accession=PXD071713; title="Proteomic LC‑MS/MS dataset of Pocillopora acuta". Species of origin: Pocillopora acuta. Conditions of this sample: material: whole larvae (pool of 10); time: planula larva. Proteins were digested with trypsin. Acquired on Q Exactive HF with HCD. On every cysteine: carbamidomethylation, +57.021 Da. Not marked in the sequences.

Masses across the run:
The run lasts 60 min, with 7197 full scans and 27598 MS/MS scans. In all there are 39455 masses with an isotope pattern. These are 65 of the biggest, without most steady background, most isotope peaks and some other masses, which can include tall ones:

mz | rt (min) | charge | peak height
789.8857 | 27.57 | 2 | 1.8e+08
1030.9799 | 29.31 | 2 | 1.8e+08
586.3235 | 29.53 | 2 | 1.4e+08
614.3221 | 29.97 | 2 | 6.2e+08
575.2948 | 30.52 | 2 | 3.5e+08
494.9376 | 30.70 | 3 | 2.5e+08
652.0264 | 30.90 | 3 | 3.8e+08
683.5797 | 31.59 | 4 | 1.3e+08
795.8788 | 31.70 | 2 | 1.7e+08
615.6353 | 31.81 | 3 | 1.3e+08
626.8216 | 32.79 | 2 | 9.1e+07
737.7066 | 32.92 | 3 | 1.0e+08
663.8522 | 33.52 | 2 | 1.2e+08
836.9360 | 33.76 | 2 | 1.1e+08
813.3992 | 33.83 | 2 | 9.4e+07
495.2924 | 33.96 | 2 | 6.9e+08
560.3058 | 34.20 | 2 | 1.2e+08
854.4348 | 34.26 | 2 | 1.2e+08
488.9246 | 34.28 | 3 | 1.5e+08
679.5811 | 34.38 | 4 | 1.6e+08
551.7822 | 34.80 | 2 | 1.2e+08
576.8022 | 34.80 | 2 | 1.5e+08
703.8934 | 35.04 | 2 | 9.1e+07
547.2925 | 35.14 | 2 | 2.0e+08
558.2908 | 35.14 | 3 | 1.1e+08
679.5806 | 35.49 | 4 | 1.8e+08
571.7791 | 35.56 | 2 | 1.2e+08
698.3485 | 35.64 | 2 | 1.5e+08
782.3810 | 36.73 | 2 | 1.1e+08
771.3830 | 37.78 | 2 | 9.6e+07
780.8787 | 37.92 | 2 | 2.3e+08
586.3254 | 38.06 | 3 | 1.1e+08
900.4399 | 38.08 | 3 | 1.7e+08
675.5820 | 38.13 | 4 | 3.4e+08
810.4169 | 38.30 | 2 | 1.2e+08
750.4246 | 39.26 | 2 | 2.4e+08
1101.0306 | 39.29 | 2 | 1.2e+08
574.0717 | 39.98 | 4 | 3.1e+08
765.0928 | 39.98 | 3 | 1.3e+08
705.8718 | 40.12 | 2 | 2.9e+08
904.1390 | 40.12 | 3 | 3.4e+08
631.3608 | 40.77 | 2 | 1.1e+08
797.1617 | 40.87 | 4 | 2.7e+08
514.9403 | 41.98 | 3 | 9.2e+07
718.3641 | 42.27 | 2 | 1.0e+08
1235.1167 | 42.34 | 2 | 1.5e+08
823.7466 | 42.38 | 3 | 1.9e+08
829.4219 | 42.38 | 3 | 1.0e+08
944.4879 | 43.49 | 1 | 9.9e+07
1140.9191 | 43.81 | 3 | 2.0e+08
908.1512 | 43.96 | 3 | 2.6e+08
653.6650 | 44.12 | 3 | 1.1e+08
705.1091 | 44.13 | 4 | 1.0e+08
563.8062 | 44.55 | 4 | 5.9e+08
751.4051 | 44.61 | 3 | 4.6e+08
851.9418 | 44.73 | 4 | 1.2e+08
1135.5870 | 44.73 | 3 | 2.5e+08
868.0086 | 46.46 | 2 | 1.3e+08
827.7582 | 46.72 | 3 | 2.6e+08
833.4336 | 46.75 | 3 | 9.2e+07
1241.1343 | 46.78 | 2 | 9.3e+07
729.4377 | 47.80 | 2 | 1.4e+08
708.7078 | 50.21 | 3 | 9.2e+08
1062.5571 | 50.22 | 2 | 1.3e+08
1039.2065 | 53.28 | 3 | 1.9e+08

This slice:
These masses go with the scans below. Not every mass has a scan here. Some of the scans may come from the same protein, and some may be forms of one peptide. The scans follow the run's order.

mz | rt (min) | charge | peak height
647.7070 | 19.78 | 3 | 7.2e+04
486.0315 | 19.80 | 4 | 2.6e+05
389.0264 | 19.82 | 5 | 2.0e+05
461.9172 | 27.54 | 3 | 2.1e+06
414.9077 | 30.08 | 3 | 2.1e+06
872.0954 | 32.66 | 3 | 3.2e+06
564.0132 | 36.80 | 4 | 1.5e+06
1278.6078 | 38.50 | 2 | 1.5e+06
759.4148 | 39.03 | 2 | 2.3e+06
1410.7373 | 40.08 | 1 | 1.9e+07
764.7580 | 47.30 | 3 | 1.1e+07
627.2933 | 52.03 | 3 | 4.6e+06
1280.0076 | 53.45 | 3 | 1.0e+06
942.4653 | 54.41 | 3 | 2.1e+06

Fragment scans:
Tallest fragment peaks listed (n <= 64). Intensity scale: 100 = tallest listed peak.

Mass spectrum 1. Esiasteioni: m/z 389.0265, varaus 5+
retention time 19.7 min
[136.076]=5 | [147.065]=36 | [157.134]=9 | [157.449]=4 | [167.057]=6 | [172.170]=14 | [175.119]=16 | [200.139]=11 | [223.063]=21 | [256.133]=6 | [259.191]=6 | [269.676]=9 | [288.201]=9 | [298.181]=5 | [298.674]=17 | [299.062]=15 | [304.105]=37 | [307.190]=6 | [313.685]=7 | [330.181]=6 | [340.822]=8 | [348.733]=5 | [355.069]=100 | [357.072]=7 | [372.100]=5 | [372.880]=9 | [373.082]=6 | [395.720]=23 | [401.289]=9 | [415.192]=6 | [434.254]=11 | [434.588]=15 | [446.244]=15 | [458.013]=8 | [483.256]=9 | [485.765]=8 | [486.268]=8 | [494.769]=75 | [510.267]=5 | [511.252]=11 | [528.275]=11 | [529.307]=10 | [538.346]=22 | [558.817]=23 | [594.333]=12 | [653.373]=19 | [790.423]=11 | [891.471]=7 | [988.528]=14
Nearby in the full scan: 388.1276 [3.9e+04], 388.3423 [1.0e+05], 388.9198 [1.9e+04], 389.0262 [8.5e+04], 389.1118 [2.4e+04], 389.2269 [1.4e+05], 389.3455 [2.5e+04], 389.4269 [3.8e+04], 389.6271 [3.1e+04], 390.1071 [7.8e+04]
Peak labels: 175.119 is y1 +R, 288.201 is y2 +I, 401.289 is y3 +I, 538.346 is y4 +H, 269.676 is y4++, 653.373 is y5 +D, 790.423 is y6 +H, 395.720 is y6++, 891.471 is y7 +T, 446.244 is y7++, 988.528 is y8 +P, 494.769 is y8++, 330.181 is y8+++, 558.817 is y9++ +K, 372.880 is y9+++, 594.333 is y10++ +A, 434.254 is y11+++ +L, 528.275 is b5, 485.765 is y8-H2O++, 510.267 is b5-H2O, 511.252 is b5-NH3, 256.133 is b5-NH3++, 200.139 is int. AK, 415.192 is int. KDNG, 434.588 is y11+++ 13C, 486.268 is y8-H2O++ 13C
Sequences that fit: {"LKDNGLLAKPTHDHIIR": "99%"}
Protein: Ornithine aminotransferase (PMEA_00027097, A0AAU9XNY4, Pocillopora meandrina)

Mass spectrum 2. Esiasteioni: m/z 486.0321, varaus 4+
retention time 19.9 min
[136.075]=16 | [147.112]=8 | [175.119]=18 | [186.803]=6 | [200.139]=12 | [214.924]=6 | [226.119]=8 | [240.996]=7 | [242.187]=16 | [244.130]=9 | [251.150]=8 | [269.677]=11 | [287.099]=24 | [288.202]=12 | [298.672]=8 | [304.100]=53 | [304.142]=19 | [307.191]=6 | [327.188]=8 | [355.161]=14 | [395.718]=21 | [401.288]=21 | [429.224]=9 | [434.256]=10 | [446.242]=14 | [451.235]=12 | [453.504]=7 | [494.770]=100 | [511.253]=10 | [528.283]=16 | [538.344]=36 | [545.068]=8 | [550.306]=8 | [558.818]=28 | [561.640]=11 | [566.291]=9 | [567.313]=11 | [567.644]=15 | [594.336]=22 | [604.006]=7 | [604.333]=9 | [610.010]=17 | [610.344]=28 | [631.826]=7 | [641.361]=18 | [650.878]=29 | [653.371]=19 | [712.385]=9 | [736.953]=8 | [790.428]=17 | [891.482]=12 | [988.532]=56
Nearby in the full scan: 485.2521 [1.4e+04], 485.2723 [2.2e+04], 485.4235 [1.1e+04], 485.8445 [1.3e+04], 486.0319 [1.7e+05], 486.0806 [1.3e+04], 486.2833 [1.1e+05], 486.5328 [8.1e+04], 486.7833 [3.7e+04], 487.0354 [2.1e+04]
The same neutral mass as scan 1, in a different charge state and at about the same time. Shared peaks include scan 1's y6++, y7, y7++, y8, y8++, y9++, y10++ and y11+++.
Peak labels: 175.119 is y1 +R, 288.202 is y2 +I, 401.288 is y3 +I, 538.344 is y4 +H, 269.677 is y4++, 653.371 is y5 +D, 327.188 is y5++, 790.428 is y6 +H, 395.718 is y6++, 891.482 is y7 +T, 446.242 is y7++, 988.532 is y8 +P, 494.770 is y8++, 558.818 is y9++ +K, 594.336 is y10++ +A, 650.878 is y11++ +L, 434.256 is y11+++, 567.313 is y15+++, 610.010 is y16+++ +K, 242.187 is b2 +LK, 528.283 is b5 +DNG, 641.361 is b6 +L, 550.306 is y9-NH3++, 511.253 is b5-NH3, 200.139 is int. AK, 244.130 is int. KD, 251.150 is int. HI, 287.099 is int. DNG, 567.644 is y15+++ 13C, 610.344 is y16+++ 13C
Sequences that fit: {"LKDNGLLAKPTHDHIIR": "99%"}
Protein: Ornithine aminotransferase (PMEA_00027097, A0AAU9XNY4, Pocillopora meandrina)

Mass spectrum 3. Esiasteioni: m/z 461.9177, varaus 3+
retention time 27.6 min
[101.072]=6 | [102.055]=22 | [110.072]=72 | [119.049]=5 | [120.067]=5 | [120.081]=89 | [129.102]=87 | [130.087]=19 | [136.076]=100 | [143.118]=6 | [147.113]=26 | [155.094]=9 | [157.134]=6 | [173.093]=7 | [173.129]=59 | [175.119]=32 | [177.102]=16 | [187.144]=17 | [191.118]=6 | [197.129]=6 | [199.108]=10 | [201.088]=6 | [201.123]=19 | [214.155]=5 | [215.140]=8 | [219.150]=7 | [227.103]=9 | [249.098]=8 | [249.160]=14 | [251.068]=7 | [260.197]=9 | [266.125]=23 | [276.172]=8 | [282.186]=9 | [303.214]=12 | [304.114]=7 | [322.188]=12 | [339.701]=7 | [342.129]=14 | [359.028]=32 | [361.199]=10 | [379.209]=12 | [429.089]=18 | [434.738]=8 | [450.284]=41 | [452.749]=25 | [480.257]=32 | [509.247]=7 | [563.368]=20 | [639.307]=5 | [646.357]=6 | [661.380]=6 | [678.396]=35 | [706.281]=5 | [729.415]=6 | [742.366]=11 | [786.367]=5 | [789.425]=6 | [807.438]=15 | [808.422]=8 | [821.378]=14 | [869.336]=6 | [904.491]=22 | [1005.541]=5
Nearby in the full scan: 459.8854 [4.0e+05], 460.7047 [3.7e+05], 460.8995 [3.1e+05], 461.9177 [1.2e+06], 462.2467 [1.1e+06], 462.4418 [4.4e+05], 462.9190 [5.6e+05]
Peak labels: 175.119 is y1 +R, 303.214 is y2 +K, 450.284 is y3 +F, 563.368 is y4 +I, 282.186 is y4++, 678.396 is y5 +D, 339.701 is y5++, 807.438 is y6 +E, 904.491 is y7 +P, 452.749 is y7++, 1005.541 is y8 +T, 266.125 is b2 +HQ, 379.209 is b3 +L, 480.257 is b4 +T, 821.378 is b7 +PED, 789.425 is y6-H2O, 249.098 is b2-NH3, 361.199 is b3-H2O, 187.144 is int. LT-CO, 197.129 is int. LT-H2O, 199.108 is int. TP, 215.140 is int. LT, 227.103 is int. PE, 276.172 is int. FK, 342.129 is int. PED, 101.072 is imm Q, 102.055 is imm E, 110.072 is imm H, 120.081 is imm F
Sequences that fit: {"HQLTPEDIFKR": "99%"}
Protein: Ornithine aminotransferase (PMEA_00027097, A0AAU9XNY4, Pocillopora meandrina)

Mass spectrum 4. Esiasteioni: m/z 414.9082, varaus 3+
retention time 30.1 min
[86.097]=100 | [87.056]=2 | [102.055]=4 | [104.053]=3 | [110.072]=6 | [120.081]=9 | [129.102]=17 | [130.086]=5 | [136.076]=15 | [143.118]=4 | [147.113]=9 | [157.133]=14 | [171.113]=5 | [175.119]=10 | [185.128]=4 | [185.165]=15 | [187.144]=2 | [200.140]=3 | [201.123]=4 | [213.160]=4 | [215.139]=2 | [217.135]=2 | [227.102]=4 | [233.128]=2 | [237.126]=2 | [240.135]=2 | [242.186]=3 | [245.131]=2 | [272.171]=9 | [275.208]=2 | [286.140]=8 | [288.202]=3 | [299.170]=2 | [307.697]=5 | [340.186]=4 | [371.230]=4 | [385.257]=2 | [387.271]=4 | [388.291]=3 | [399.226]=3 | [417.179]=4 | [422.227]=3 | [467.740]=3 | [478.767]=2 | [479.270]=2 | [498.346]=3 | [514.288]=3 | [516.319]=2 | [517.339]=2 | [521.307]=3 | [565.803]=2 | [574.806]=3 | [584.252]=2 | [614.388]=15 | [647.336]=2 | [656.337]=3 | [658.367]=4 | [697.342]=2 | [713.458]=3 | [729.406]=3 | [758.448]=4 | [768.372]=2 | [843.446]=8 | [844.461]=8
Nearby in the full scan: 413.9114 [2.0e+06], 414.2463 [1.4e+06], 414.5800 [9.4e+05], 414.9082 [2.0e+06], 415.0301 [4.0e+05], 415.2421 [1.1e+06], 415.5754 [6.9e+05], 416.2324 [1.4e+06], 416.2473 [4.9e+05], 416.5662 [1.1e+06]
Peak labels: 147.113 is y1 +K, 275.208 is y2 +K, 388.291 is y3 +L, 517.339 is y4 +E, 614.388 is y5 +P, 307.697 is y5++, 713.458 is y6 +V, 171.113 is b2 +LG, 286.140 is b3 +D, 399.226 is b4 +I, 129.102 is y1-H2O, 130.086 is y1-NH3, 143.118 is a2, 371.230 is a4, 217.135 is int. IM-CO, 227.102 is int. PE, 242.186 is int. LK, 245.131 is int. IM, 340.186 is int. PEL, 417.179 is int. GDIM, 86.097 is imm L/I, 102.055 is imm E, 104.053 is imm M
Sequences that fit: {"LGDIMVPELKK": "99%"}
Protein: Ornithine aminotransferase (PMEA_00027097, A0AAU9XNY4, Pocillopora meandrina)
Further peaks fit a co-eluting peptide: IVAINAHNFLK, 3+, precursor 413.91. Ions: 213.160 is b2, 521.307 is y4, 658.367 is y5, 729.406 is y6, 843.446 is y7

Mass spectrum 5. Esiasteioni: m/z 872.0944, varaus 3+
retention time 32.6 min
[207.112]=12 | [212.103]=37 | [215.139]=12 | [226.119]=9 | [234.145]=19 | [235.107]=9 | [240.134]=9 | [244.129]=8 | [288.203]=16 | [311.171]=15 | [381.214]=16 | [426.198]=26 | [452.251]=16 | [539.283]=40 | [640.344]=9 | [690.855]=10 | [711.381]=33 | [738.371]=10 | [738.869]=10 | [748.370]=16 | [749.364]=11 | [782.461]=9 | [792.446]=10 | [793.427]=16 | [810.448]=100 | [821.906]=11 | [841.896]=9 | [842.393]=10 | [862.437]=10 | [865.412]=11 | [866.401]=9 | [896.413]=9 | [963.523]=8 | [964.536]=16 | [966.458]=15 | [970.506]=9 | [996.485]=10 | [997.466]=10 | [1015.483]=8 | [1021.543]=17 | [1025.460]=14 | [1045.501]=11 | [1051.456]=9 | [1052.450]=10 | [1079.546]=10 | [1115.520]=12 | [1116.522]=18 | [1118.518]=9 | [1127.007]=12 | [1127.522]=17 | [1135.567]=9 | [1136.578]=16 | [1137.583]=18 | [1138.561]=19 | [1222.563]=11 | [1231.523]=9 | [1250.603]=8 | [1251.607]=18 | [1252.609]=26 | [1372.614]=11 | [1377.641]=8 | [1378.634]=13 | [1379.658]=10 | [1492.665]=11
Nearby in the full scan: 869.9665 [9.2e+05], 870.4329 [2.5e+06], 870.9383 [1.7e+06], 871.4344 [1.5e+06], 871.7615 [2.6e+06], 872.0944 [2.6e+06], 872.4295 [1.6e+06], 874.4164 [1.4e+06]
Peak labels: 1045.501 is y9, 738.371 is y13++, 896.413 is b7, 1025.460 is b8 +E, 1138.561 is b9 +L, 865.412 is y8-NH3, 1127.522 is y10-NH3, 738.869 is y13++ 13C
Sequences that fit: {"YRGENLYELPPHVYAISDSAYR with an M+1 precursor": "45%"}
Protein: Myosin motor domain-containing protein (pdam_00000399, A0A3M6UJ92, Pocillopora damicornis), if the peptide is right

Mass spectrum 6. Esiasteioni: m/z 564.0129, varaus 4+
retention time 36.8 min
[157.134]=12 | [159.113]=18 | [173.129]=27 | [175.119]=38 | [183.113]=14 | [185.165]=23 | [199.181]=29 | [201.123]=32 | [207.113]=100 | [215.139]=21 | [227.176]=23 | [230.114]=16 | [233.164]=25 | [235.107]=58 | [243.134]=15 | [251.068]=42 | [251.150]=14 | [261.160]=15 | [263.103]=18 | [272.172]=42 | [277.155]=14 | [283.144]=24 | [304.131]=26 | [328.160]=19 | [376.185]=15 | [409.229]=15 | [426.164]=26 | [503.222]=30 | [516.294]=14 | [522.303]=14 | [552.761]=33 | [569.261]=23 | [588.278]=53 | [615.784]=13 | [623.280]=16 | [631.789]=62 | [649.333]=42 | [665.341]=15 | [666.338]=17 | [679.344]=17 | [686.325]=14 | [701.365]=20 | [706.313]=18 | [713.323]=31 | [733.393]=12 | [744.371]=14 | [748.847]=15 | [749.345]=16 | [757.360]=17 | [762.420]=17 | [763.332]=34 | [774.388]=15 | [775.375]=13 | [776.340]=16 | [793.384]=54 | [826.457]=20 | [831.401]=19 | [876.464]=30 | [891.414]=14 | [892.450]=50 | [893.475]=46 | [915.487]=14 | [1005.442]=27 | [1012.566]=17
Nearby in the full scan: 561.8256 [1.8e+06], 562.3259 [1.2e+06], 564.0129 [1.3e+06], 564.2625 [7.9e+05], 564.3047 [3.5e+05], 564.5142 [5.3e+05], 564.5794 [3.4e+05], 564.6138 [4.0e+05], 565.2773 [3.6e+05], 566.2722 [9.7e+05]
Peak labels: 175.119 is y1 +R, 272.172 is y2 +P, 409.229 is y3 +H, 569.261 is y4 +C, 706.313 is y5 +H, 763.332 is y6 +G, 891.414 is y7 +Q, 1005.442 is y8 +N, 503.222 is y8++, 552.761 is y9++ +V, 588.278 is y10++ +A, 631.789 is y11++ +S, 713.323 is y12++ +Y, 748.847 is y13++ +A, 426.164 is b3 +YFD, 686.325 is b5 +FL, 757.360 is b6 +A, 623.280 is y11-NH3++, 283.144 is a2, 376.185 is int. DFL, 749.345 is y13++ 13C
Sequences that fit: {"YFDFLAAYSAVNQGHCHPR": "99%"}
Protein: Ornithine aminotransferase (PMEA_00027097, A0AAU9XNY4, Pocillopora meandrina)

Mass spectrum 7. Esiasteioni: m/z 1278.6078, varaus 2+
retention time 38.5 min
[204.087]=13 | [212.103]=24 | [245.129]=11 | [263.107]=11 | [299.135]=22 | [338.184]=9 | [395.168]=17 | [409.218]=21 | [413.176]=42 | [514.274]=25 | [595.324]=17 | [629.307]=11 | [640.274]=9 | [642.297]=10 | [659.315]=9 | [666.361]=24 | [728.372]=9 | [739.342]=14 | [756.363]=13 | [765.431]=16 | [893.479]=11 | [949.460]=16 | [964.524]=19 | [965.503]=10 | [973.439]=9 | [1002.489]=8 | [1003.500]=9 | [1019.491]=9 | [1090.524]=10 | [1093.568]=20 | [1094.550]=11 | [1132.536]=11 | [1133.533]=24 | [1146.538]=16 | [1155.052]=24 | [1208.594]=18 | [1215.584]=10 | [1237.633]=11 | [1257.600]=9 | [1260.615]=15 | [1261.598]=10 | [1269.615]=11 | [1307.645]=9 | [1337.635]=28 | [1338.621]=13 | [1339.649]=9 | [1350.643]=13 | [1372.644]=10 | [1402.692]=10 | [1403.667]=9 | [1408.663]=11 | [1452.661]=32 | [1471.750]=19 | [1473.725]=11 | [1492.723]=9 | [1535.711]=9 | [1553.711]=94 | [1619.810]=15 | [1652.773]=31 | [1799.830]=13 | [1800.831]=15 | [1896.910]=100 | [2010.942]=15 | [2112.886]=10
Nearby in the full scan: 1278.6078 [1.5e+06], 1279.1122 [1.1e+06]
Peak labels: 338.184 is y2 +YR, 409.218 is y3 +A, 595.324 is y5 +SV, 666.361 is y6 +A, 765.431 is y7 +V, 893.479 is y8 +Q, 964.524 is y9 +A, 1093.568 is y10 +E, 1208.594 is y11 +D, 1337.635 is y12 +E, 1452.661 is y13 +D, 1553.711 is y14 +T, 1652.773 is y15 +V, 1799.830 is y16 +F, 1896.910 is y17 +P, 2010.942 is y18 +N, 1155.052 is y21++ +PNS, 659.315 is b6, 756.363 is b7 +P, 1002.489 is b9 +FV, 1535.711 is y14-H2O, 1146.538 is y21-NH3++, 642.297 is b6-NH3, 739.342 is b7-NH3, 728.372 is a7, 1269.615 is prec-NH3++, 212.103 is int. PN, 245.129 is int. FP, 299.135 is int. PNS, 413.176 is int. PNSN, 1003.500 is b9 13C, 1800.831 is y16 13C
Sequences that fit: {"VFPNSNPFVTDEDEAQVASVAYR with an M+1 precursor": "99%"}
Protein: Eukaryotic translation initiation factor 3 subunit D (pdam_00008984, A0A3M6T603, Pocillopora damicornis)

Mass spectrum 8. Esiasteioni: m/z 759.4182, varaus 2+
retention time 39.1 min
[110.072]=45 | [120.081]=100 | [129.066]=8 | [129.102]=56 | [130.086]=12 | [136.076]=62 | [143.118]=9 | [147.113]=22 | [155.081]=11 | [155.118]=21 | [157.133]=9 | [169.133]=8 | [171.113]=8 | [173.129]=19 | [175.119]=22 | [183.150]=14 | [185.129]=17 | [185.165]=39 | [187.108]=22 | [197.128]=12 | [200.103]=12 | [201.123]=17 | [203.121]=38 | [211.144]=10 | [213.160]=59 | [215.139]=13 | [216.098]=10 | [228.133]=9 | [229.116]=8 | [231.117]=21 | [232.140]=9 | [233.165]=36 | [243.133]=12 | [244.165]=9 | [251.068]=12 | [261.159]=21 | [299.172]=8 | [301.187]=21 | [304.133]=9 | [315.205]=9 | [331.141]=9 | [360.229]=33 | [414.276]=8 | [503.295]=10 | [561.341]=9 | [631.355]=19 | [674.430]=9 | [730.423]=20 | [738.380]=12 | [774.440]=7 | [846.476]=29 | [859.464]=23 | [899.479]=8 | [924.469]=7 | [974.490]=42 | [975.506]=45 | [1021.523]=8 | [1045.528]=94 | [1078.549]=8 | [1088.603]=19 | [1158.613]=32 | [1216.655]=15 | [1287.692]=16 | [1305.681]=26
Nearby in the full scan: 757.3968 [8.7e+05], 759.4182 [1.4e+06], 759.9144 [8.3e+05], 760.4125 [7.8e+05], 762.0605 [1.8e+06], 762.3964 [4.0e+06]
Peak labels: 175.119 is y1 +R, 232.140 is y2 +G, 503.295 is y5 +TGL, 631.355 is y6 +Q, 730.423 is y7 +V, 859.464 is y8 +E, 974.490 is y9 +D, 1045.528 is y10 +A, 1158.613 is y11 +I, 1305.681 is y12 +F, 213.160 is b2 +VL, 360.229 is b3 +F, 185.165 is a2, 228.133 is int. GLG, 120.081 is imm F
Sequences that fit: {"VLFIADEVQTGLGR": "99%"}
Protein: Ornithine aminotransferase (PMEA_00027097, A0AAU9XNY4, Pocillopora meandrina)

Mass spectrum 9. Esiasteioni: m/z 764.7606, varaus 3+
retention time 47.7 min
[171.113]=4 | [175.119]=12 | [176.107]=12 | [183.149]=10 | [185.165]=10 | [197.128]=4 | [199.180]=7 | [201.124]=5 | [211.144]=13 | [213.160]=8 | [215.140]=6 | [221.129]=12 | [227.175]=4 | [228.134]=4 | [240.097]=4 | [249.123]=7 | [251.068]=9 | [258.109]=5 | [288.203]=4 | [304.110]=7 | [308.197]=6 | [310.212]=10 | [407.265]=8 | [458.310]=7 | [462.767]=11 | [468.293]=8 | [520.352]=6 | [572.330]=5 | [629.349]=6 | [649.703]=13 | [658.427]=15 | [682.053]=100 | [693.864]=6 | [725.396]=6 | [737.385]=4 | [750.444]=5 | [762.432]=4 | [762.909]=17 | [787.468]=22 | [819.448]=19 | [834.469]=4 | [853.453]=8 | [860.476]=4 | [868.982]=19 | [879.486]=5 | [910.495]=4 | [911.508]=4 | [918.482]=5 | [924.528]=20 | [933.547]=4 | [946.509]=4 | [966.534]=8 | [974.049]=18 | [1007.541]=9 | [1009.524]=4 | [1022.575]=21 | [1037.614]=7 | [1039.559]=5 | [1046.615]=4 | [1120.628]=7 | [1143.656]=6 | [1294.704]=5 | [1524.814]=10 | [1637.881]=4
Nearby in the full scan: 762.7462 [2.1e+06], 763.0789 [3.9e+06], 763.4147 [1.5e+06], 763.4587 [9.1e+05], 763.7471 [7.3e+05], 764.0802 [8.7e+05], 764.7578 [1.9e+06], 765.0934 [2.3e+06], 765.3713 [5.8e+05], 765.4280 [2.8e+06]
Peak labels: 175.119 is y1 +R, 288.203 is y2 +I, 458.310 is y4 +GI, 658.427 is y6 +SL, 787.468 is y7 +E, 924.528 is y8 +H, 462.767 is y8++, 1037.614 is y9 +L, 1294.704 is y11 +EQ, 1524.814 is y13 +TE, 762.909 is y13++, 1637.881 is y14 +I, 819.448 is y14++, 868.982 is y15++ +V, 974.049 is y17++ +PL, 649.703 is y17+++, 1022.575 is y18++ +P, 682.053 is y18+++, 249.123 is b2 +FT, 860.476 is y15-NH3++, 221.129 is a2, 308.197 is int. PPL, 310.212 is int. PLV, 407.265 is int. PPLV, 520.352 is int. PPLVI
Sequences that fit: {"FTPPLVITEEQLHESLGIIR": "99%"}
Protein: Ornithine aminotransferase (PMEA_00027097, A0AAU9XNY4, Pocillopora meandrina)

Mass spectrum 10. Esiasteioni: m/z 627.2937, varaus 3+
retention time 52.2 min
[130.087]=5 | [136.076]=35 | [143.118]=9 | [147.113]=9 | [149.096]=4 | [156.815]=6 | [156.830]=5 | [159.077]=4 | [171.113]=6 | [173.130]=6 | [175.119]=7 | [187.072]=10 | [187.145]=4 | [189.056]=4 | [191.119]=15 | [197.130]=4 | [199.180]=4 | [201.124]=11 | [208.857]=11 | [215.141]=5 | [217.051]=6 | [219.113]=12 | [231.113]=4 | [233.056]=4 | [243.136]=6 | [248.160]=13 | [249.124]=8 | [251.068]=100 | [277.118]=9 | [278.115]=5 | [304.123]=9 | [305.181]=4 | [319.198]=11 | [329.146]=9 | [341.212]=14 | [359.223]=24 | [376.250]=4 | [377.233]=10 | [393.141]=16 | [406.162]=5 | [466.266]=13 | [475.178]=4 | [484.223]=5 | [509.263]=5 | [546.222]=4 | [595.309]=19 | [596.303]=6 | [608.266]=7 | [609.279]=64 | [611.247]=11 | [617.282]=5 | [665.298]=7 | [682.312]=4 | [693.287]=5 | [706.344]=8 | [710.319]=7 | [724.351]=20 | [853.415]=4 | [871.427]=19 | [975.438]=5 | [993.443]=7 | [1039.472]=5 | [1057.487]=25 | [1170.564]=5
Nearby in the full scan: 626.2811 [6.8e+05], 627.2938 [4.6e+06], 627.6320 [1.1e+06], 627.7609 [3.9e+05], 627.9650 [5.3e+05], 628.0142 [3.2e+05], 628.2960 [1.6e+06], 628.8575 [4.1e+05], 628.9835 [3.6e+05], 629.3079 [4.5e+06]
Peak labels: 147.113 is y1 +K, 248.160 is y2 +T, 319.198 is y3 +A, 466.266 is y4 +F, 595.309 is y5 +E, 724.351 is y6 +E, 871.427 is y7 +F, 1057.487 is y9 +GE, 1170.564 is y10 +L, 219.113 is b2 +AF, 611.247 is b5 +YND, 710.319 is b6 +V, 130.087 is y1-NH3, 706.344 is y6-H2O, 853.415 is y7-H2O, 1039.472 is y9-H2O, 693.287 is b6-NH3, 191.119 is a2, 329.146 is int. NDV, 393.141 is int. YND, 406.162 is int. EFE, 136.076 is imm Y
Sequences that fit: {"AFYNDVLGEFEEFATK": "99%"}
Protein: Ornithine aminotransferase (PMEA_00027097, A0AAU9XNY4, Pocillopora meandrina)

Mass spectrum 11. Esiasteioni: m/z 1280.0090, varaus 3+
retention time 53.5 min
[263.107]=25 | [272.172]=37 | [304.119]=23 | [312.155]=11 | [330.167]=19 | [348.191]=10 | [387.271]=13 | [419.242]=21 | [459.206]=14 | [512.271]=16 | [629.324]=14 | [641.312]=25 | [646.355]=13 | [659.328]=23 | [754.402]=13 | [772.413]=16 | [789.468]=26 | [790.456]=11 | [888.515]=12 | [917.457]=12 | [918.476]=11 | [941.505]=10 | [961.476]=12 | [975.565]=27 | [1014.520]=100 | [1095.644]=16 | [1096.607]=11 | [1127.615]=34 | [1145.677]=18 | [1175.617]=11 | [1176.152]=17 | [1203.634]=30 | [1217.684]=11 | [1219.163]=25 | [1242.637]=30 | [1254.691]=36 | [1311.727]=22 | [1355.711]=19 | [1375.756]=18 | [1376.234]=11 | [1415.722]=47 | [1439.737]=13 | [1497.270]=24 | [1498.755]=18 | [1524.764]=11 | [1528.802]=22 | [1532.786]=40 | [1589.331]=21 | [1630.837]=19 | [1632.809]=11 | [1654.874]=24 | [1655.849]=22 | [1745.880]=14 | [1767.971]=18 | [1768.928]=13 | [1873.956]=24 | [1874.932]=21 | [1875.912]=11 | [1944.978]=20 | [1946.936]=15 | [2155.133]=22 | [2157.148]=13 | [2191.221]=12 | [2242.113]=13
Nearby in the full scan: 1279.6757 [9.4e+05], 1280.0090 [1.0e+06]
Peak labels: 387.271 is y3 +VIR, 917.457 is y9, 1014.520 is y10 +P, 1127.615 is y11 +I, 1242.637 is y12 +D, 1355.711 is y13 +I, 1654.874 is y16 +GNK, 1767.971 is y17 +L, 1095.644 is y21++, 1219.163 is y23++ +SC, 1254.691 is y24++ +A, 1497.270 is y28++, 1532.786 is y29++ +A, 1589.331 is y30++ +L, 330.167 is b3 +SEL, 459.206 is b4 +E, 659.328 is b6 +SL, 772.413 is b7 +L, 312.155 is b3-H2O, 641.312 is b6-H2O, 754.402 is b7-H2O
Sequences that fit: {"SELESLLADEQLASCPVLLLGNKIDIPGAASEDVIR with an M+2 precursor": "90%"}
Protein: small monomeric GTPase (pdam_00015320, A0A3M6ULV6, Pocillopora damicornis)

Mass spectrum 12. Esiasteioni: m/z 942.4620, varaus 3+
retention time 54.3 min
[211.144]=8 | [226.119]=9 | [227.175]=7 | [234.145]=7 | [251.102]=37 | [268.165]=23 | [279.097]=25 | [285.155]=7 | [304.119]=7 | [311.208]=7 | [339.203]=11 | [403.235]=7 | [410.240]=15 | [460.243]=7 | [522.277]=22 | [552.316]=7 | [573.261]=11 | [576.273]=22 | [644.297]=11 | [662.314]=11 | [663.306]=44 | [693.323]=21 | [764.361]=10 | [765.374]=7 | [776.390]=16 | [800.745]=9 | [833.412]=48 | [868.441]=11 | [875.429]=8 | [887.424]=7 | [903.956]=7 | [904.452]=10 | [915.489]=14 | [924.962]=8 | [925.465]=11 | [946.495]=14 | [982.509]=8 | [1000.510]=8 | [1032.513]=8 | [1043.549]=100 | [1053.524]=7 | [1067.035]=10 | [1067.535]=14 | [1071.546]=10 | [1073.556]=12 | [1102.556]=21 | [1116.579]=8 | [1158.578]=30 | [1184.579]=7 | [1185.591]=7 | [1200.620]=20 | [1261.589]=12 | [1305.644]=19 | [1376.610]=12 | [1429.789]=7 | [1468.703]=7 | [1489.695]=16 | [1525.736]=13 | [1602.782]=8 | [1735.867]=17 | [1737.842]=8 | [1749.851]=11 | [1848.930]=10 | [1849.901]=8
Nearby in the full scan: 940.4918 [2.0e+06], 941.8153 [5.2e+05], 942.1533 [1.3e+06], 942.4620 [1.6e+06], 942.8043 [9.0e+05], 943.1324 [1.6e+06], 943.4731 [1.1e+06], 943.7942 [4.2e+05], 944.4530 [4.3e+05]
Peak labels: 234.145 is y2 +SK, 460.243 is y4 +PE, 915.489 is y8, 1261.589 is y11 +CAD, 1376.610 is y12 +D, 1489.695 is y13 +I, 1602.782 is y14 +I, 1749.851 is y15 +F, 875.429 is y15++, 1848.930 is y16 +V, 924.962 is y16++, 1067.035 is y19++ +NGI, 1116.579 is y20++ +V, 1200.620 is y22++ +PA, 800.745 is y22+++, 279.097 is b2 +DY, 693.323 is b6, 251.102 is a2, 268.165 is int. PAV, 285.155 is int. AVN, 552.316 is int. PAVNGI, 925.465 is y16++ 13C, 1067.535 is y19++ 13C
Sequences that fit: {"DYFPAVNGIVFIIDCADGERLPESK": "99%"}
Protein: small monomeric GTPase (pdam_00015320, A0A3M6ULV6, Pocillopora damicornis)

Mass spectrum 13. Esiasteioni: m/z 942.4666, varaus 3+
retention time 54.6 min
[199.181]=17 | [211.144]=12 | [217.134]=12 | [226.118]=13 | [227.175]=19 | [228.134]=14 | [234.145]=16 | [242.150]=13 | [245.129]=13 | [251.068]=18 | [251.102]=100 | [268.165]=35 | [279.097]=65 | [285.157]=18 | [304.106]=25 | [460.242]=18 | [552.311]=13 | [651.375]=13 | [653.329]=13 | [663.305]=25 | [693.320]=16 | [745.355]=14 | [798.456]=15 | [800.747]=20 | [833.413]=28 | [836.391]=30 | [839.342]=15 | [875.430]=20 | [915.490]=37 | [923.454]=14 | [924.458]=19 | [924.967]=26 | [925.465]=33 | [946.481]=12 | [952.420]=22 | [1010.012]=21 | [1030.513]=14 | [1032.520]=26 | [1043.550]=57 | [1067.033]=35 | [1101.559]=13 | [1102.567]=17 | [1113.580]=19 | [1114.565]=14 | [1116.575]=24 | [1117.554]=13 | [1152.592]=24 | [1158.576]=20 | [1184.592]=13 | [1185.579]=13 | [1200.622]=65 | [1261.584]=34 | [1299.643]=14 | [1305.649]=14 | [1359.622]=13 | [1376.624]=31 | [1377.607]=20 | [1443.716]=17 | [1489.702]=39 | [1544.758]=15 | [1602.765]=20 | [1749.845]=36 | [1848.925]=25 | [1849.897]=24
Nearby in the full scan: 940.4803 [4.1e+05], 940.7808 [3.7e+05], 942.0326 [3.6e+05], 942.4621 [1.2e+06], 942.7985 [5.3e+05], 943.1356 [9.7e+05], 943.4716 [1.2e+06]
The same precursor as scan 12 and at about the same time. The peaks in common include scan 12's y15, y15++, y16, y16++, y19++, y20++, y22++ and y22+++.
Peak labels: 234.145 is y2 +SK, 460.242 is y4 +PE, 915.490 is y8, 1030.513 is y9 +D, 1101.559 is y10 +A, 1261.584 is y11 +C, 1376.624 is y12 +D, 1489.702 is y13 +I, 745.355 is y13++, 1602.765 is y14 +I, 1749.845 is y15 +F, 875.430 is y15++, 1848.925 is y16 +V, 924.967 is y16++, 1010.012 is y18++ +GI, 1067.033 is y19++ +N, 1116.575 is y20++ +V, 1200.622 is y22++ +PA, 800.747 is y22+++, 279.097 is b2 +DY, 693.320 is b6, 251.102 is a2, 199.181 is int. II-CO, 211.144 is int. LP, 217.134 is int. FP-CO, 227.175 is int. II, 245.129 is int. FP, 268.165 is int. PAV, 285.157 is int. AVN, 552.311 is int. PAVNGI, 925.465 is y16++ 13C, 1102.567 is y10 13C
Sequences that fit: {"DYFPAVNGIVFIIDCADGERLPESK": "99%"}
Protein: small monomeric GTPase (pdam_00015320, A0A3M6ULV6, Pocillopora damicornis)

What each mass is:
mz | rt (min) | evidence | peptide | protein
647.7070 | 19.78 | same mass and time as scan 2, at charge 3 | LKDNGLLAKPTHDHIIR | Ornithine aminotransferase (A0AAU9XNY4)
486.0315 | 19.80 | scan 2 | LKDNGLLAKPTHDHIIR | Ornithine aminotransferase (A0AAU9XNY4)
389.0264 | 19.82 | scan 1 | LKDNGLLAKPTHDHIIR | Ornithine aminotransferase (A0AAU9XNY4)
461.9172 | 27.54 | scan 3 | HQLTPEDIFKR | Ornithine aminotransferase (A0AAU9XNY4)
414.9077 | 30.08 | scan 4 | LGDIMVPELKK | Ornithine aminotransferase (A0AAU9XNY4)
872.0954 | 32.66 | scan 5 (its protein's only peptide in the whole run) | YRGENLYELPPHVYAISDSAYR with an M+1 precursor (only a guess) | Myosin motor domain-containing protein (A0A3M6UJ92), if the peptide is right (rests on one peptide)
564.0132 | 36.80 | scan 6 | YFDFLAAYSAVNQGHCHPR | Ornithine aminotransferase (A0AAU9XNY4)
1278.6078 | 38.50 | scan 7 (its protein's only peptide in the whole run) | VFPNSNPFVTDEDEAQVASVAYR with an M+1 precursor | Eukaryotic translation initiation factor 3 subunit D (A0A3M6T603) (rests on one peptide)
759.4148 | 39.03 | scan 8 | VLFIADEVQTGLGR | Ornithine aminotransferase (A0AAU9XNY4)
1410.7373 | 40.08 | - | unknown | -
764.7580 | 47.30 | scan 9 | FTPPLVITEEQLHESLGIIR | Ornithine aminotransferase (A0AAU9XNY4)
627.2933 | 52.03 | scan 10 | AFYNDVLGEFEEFATK | Ornithine aminotransferase (A0AAU9XNY4)
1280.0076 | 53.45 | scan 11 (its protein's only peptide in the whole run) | SELESLLADEQLASCPVLLLGNKIDIPGAASEDVIR with an M+2 precursor | small monomeric GTPase (A0A3M6ULV6) (rests on one peptide)
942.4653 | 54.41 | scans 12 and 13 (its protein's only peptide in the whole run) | DYFPAVNGIVFIIDCADGERLPESK | small monomeric GTPase (A0A3M6ULV6) (rests on one peptide)

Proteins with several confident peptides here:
- Scans 1, 2, 3, 4, 6, 8, 9 and 10: 7 peptides of Ornithine aminotransferase (PMEA_00027097, A0AAU9XNY4, Pocillopora meandrina). These scans cover residues 29-39, 71-89, 107-122, 251-264, 345-355 and 390-426 of its 433 residues.
- Scans 11, 12 and 13: 2 peptides of small monomeric GTPase (pdam_00015320, A0A3M6ULV6, Pocillopora damicornis). These scans cover residues 83-143 of its 193 residues.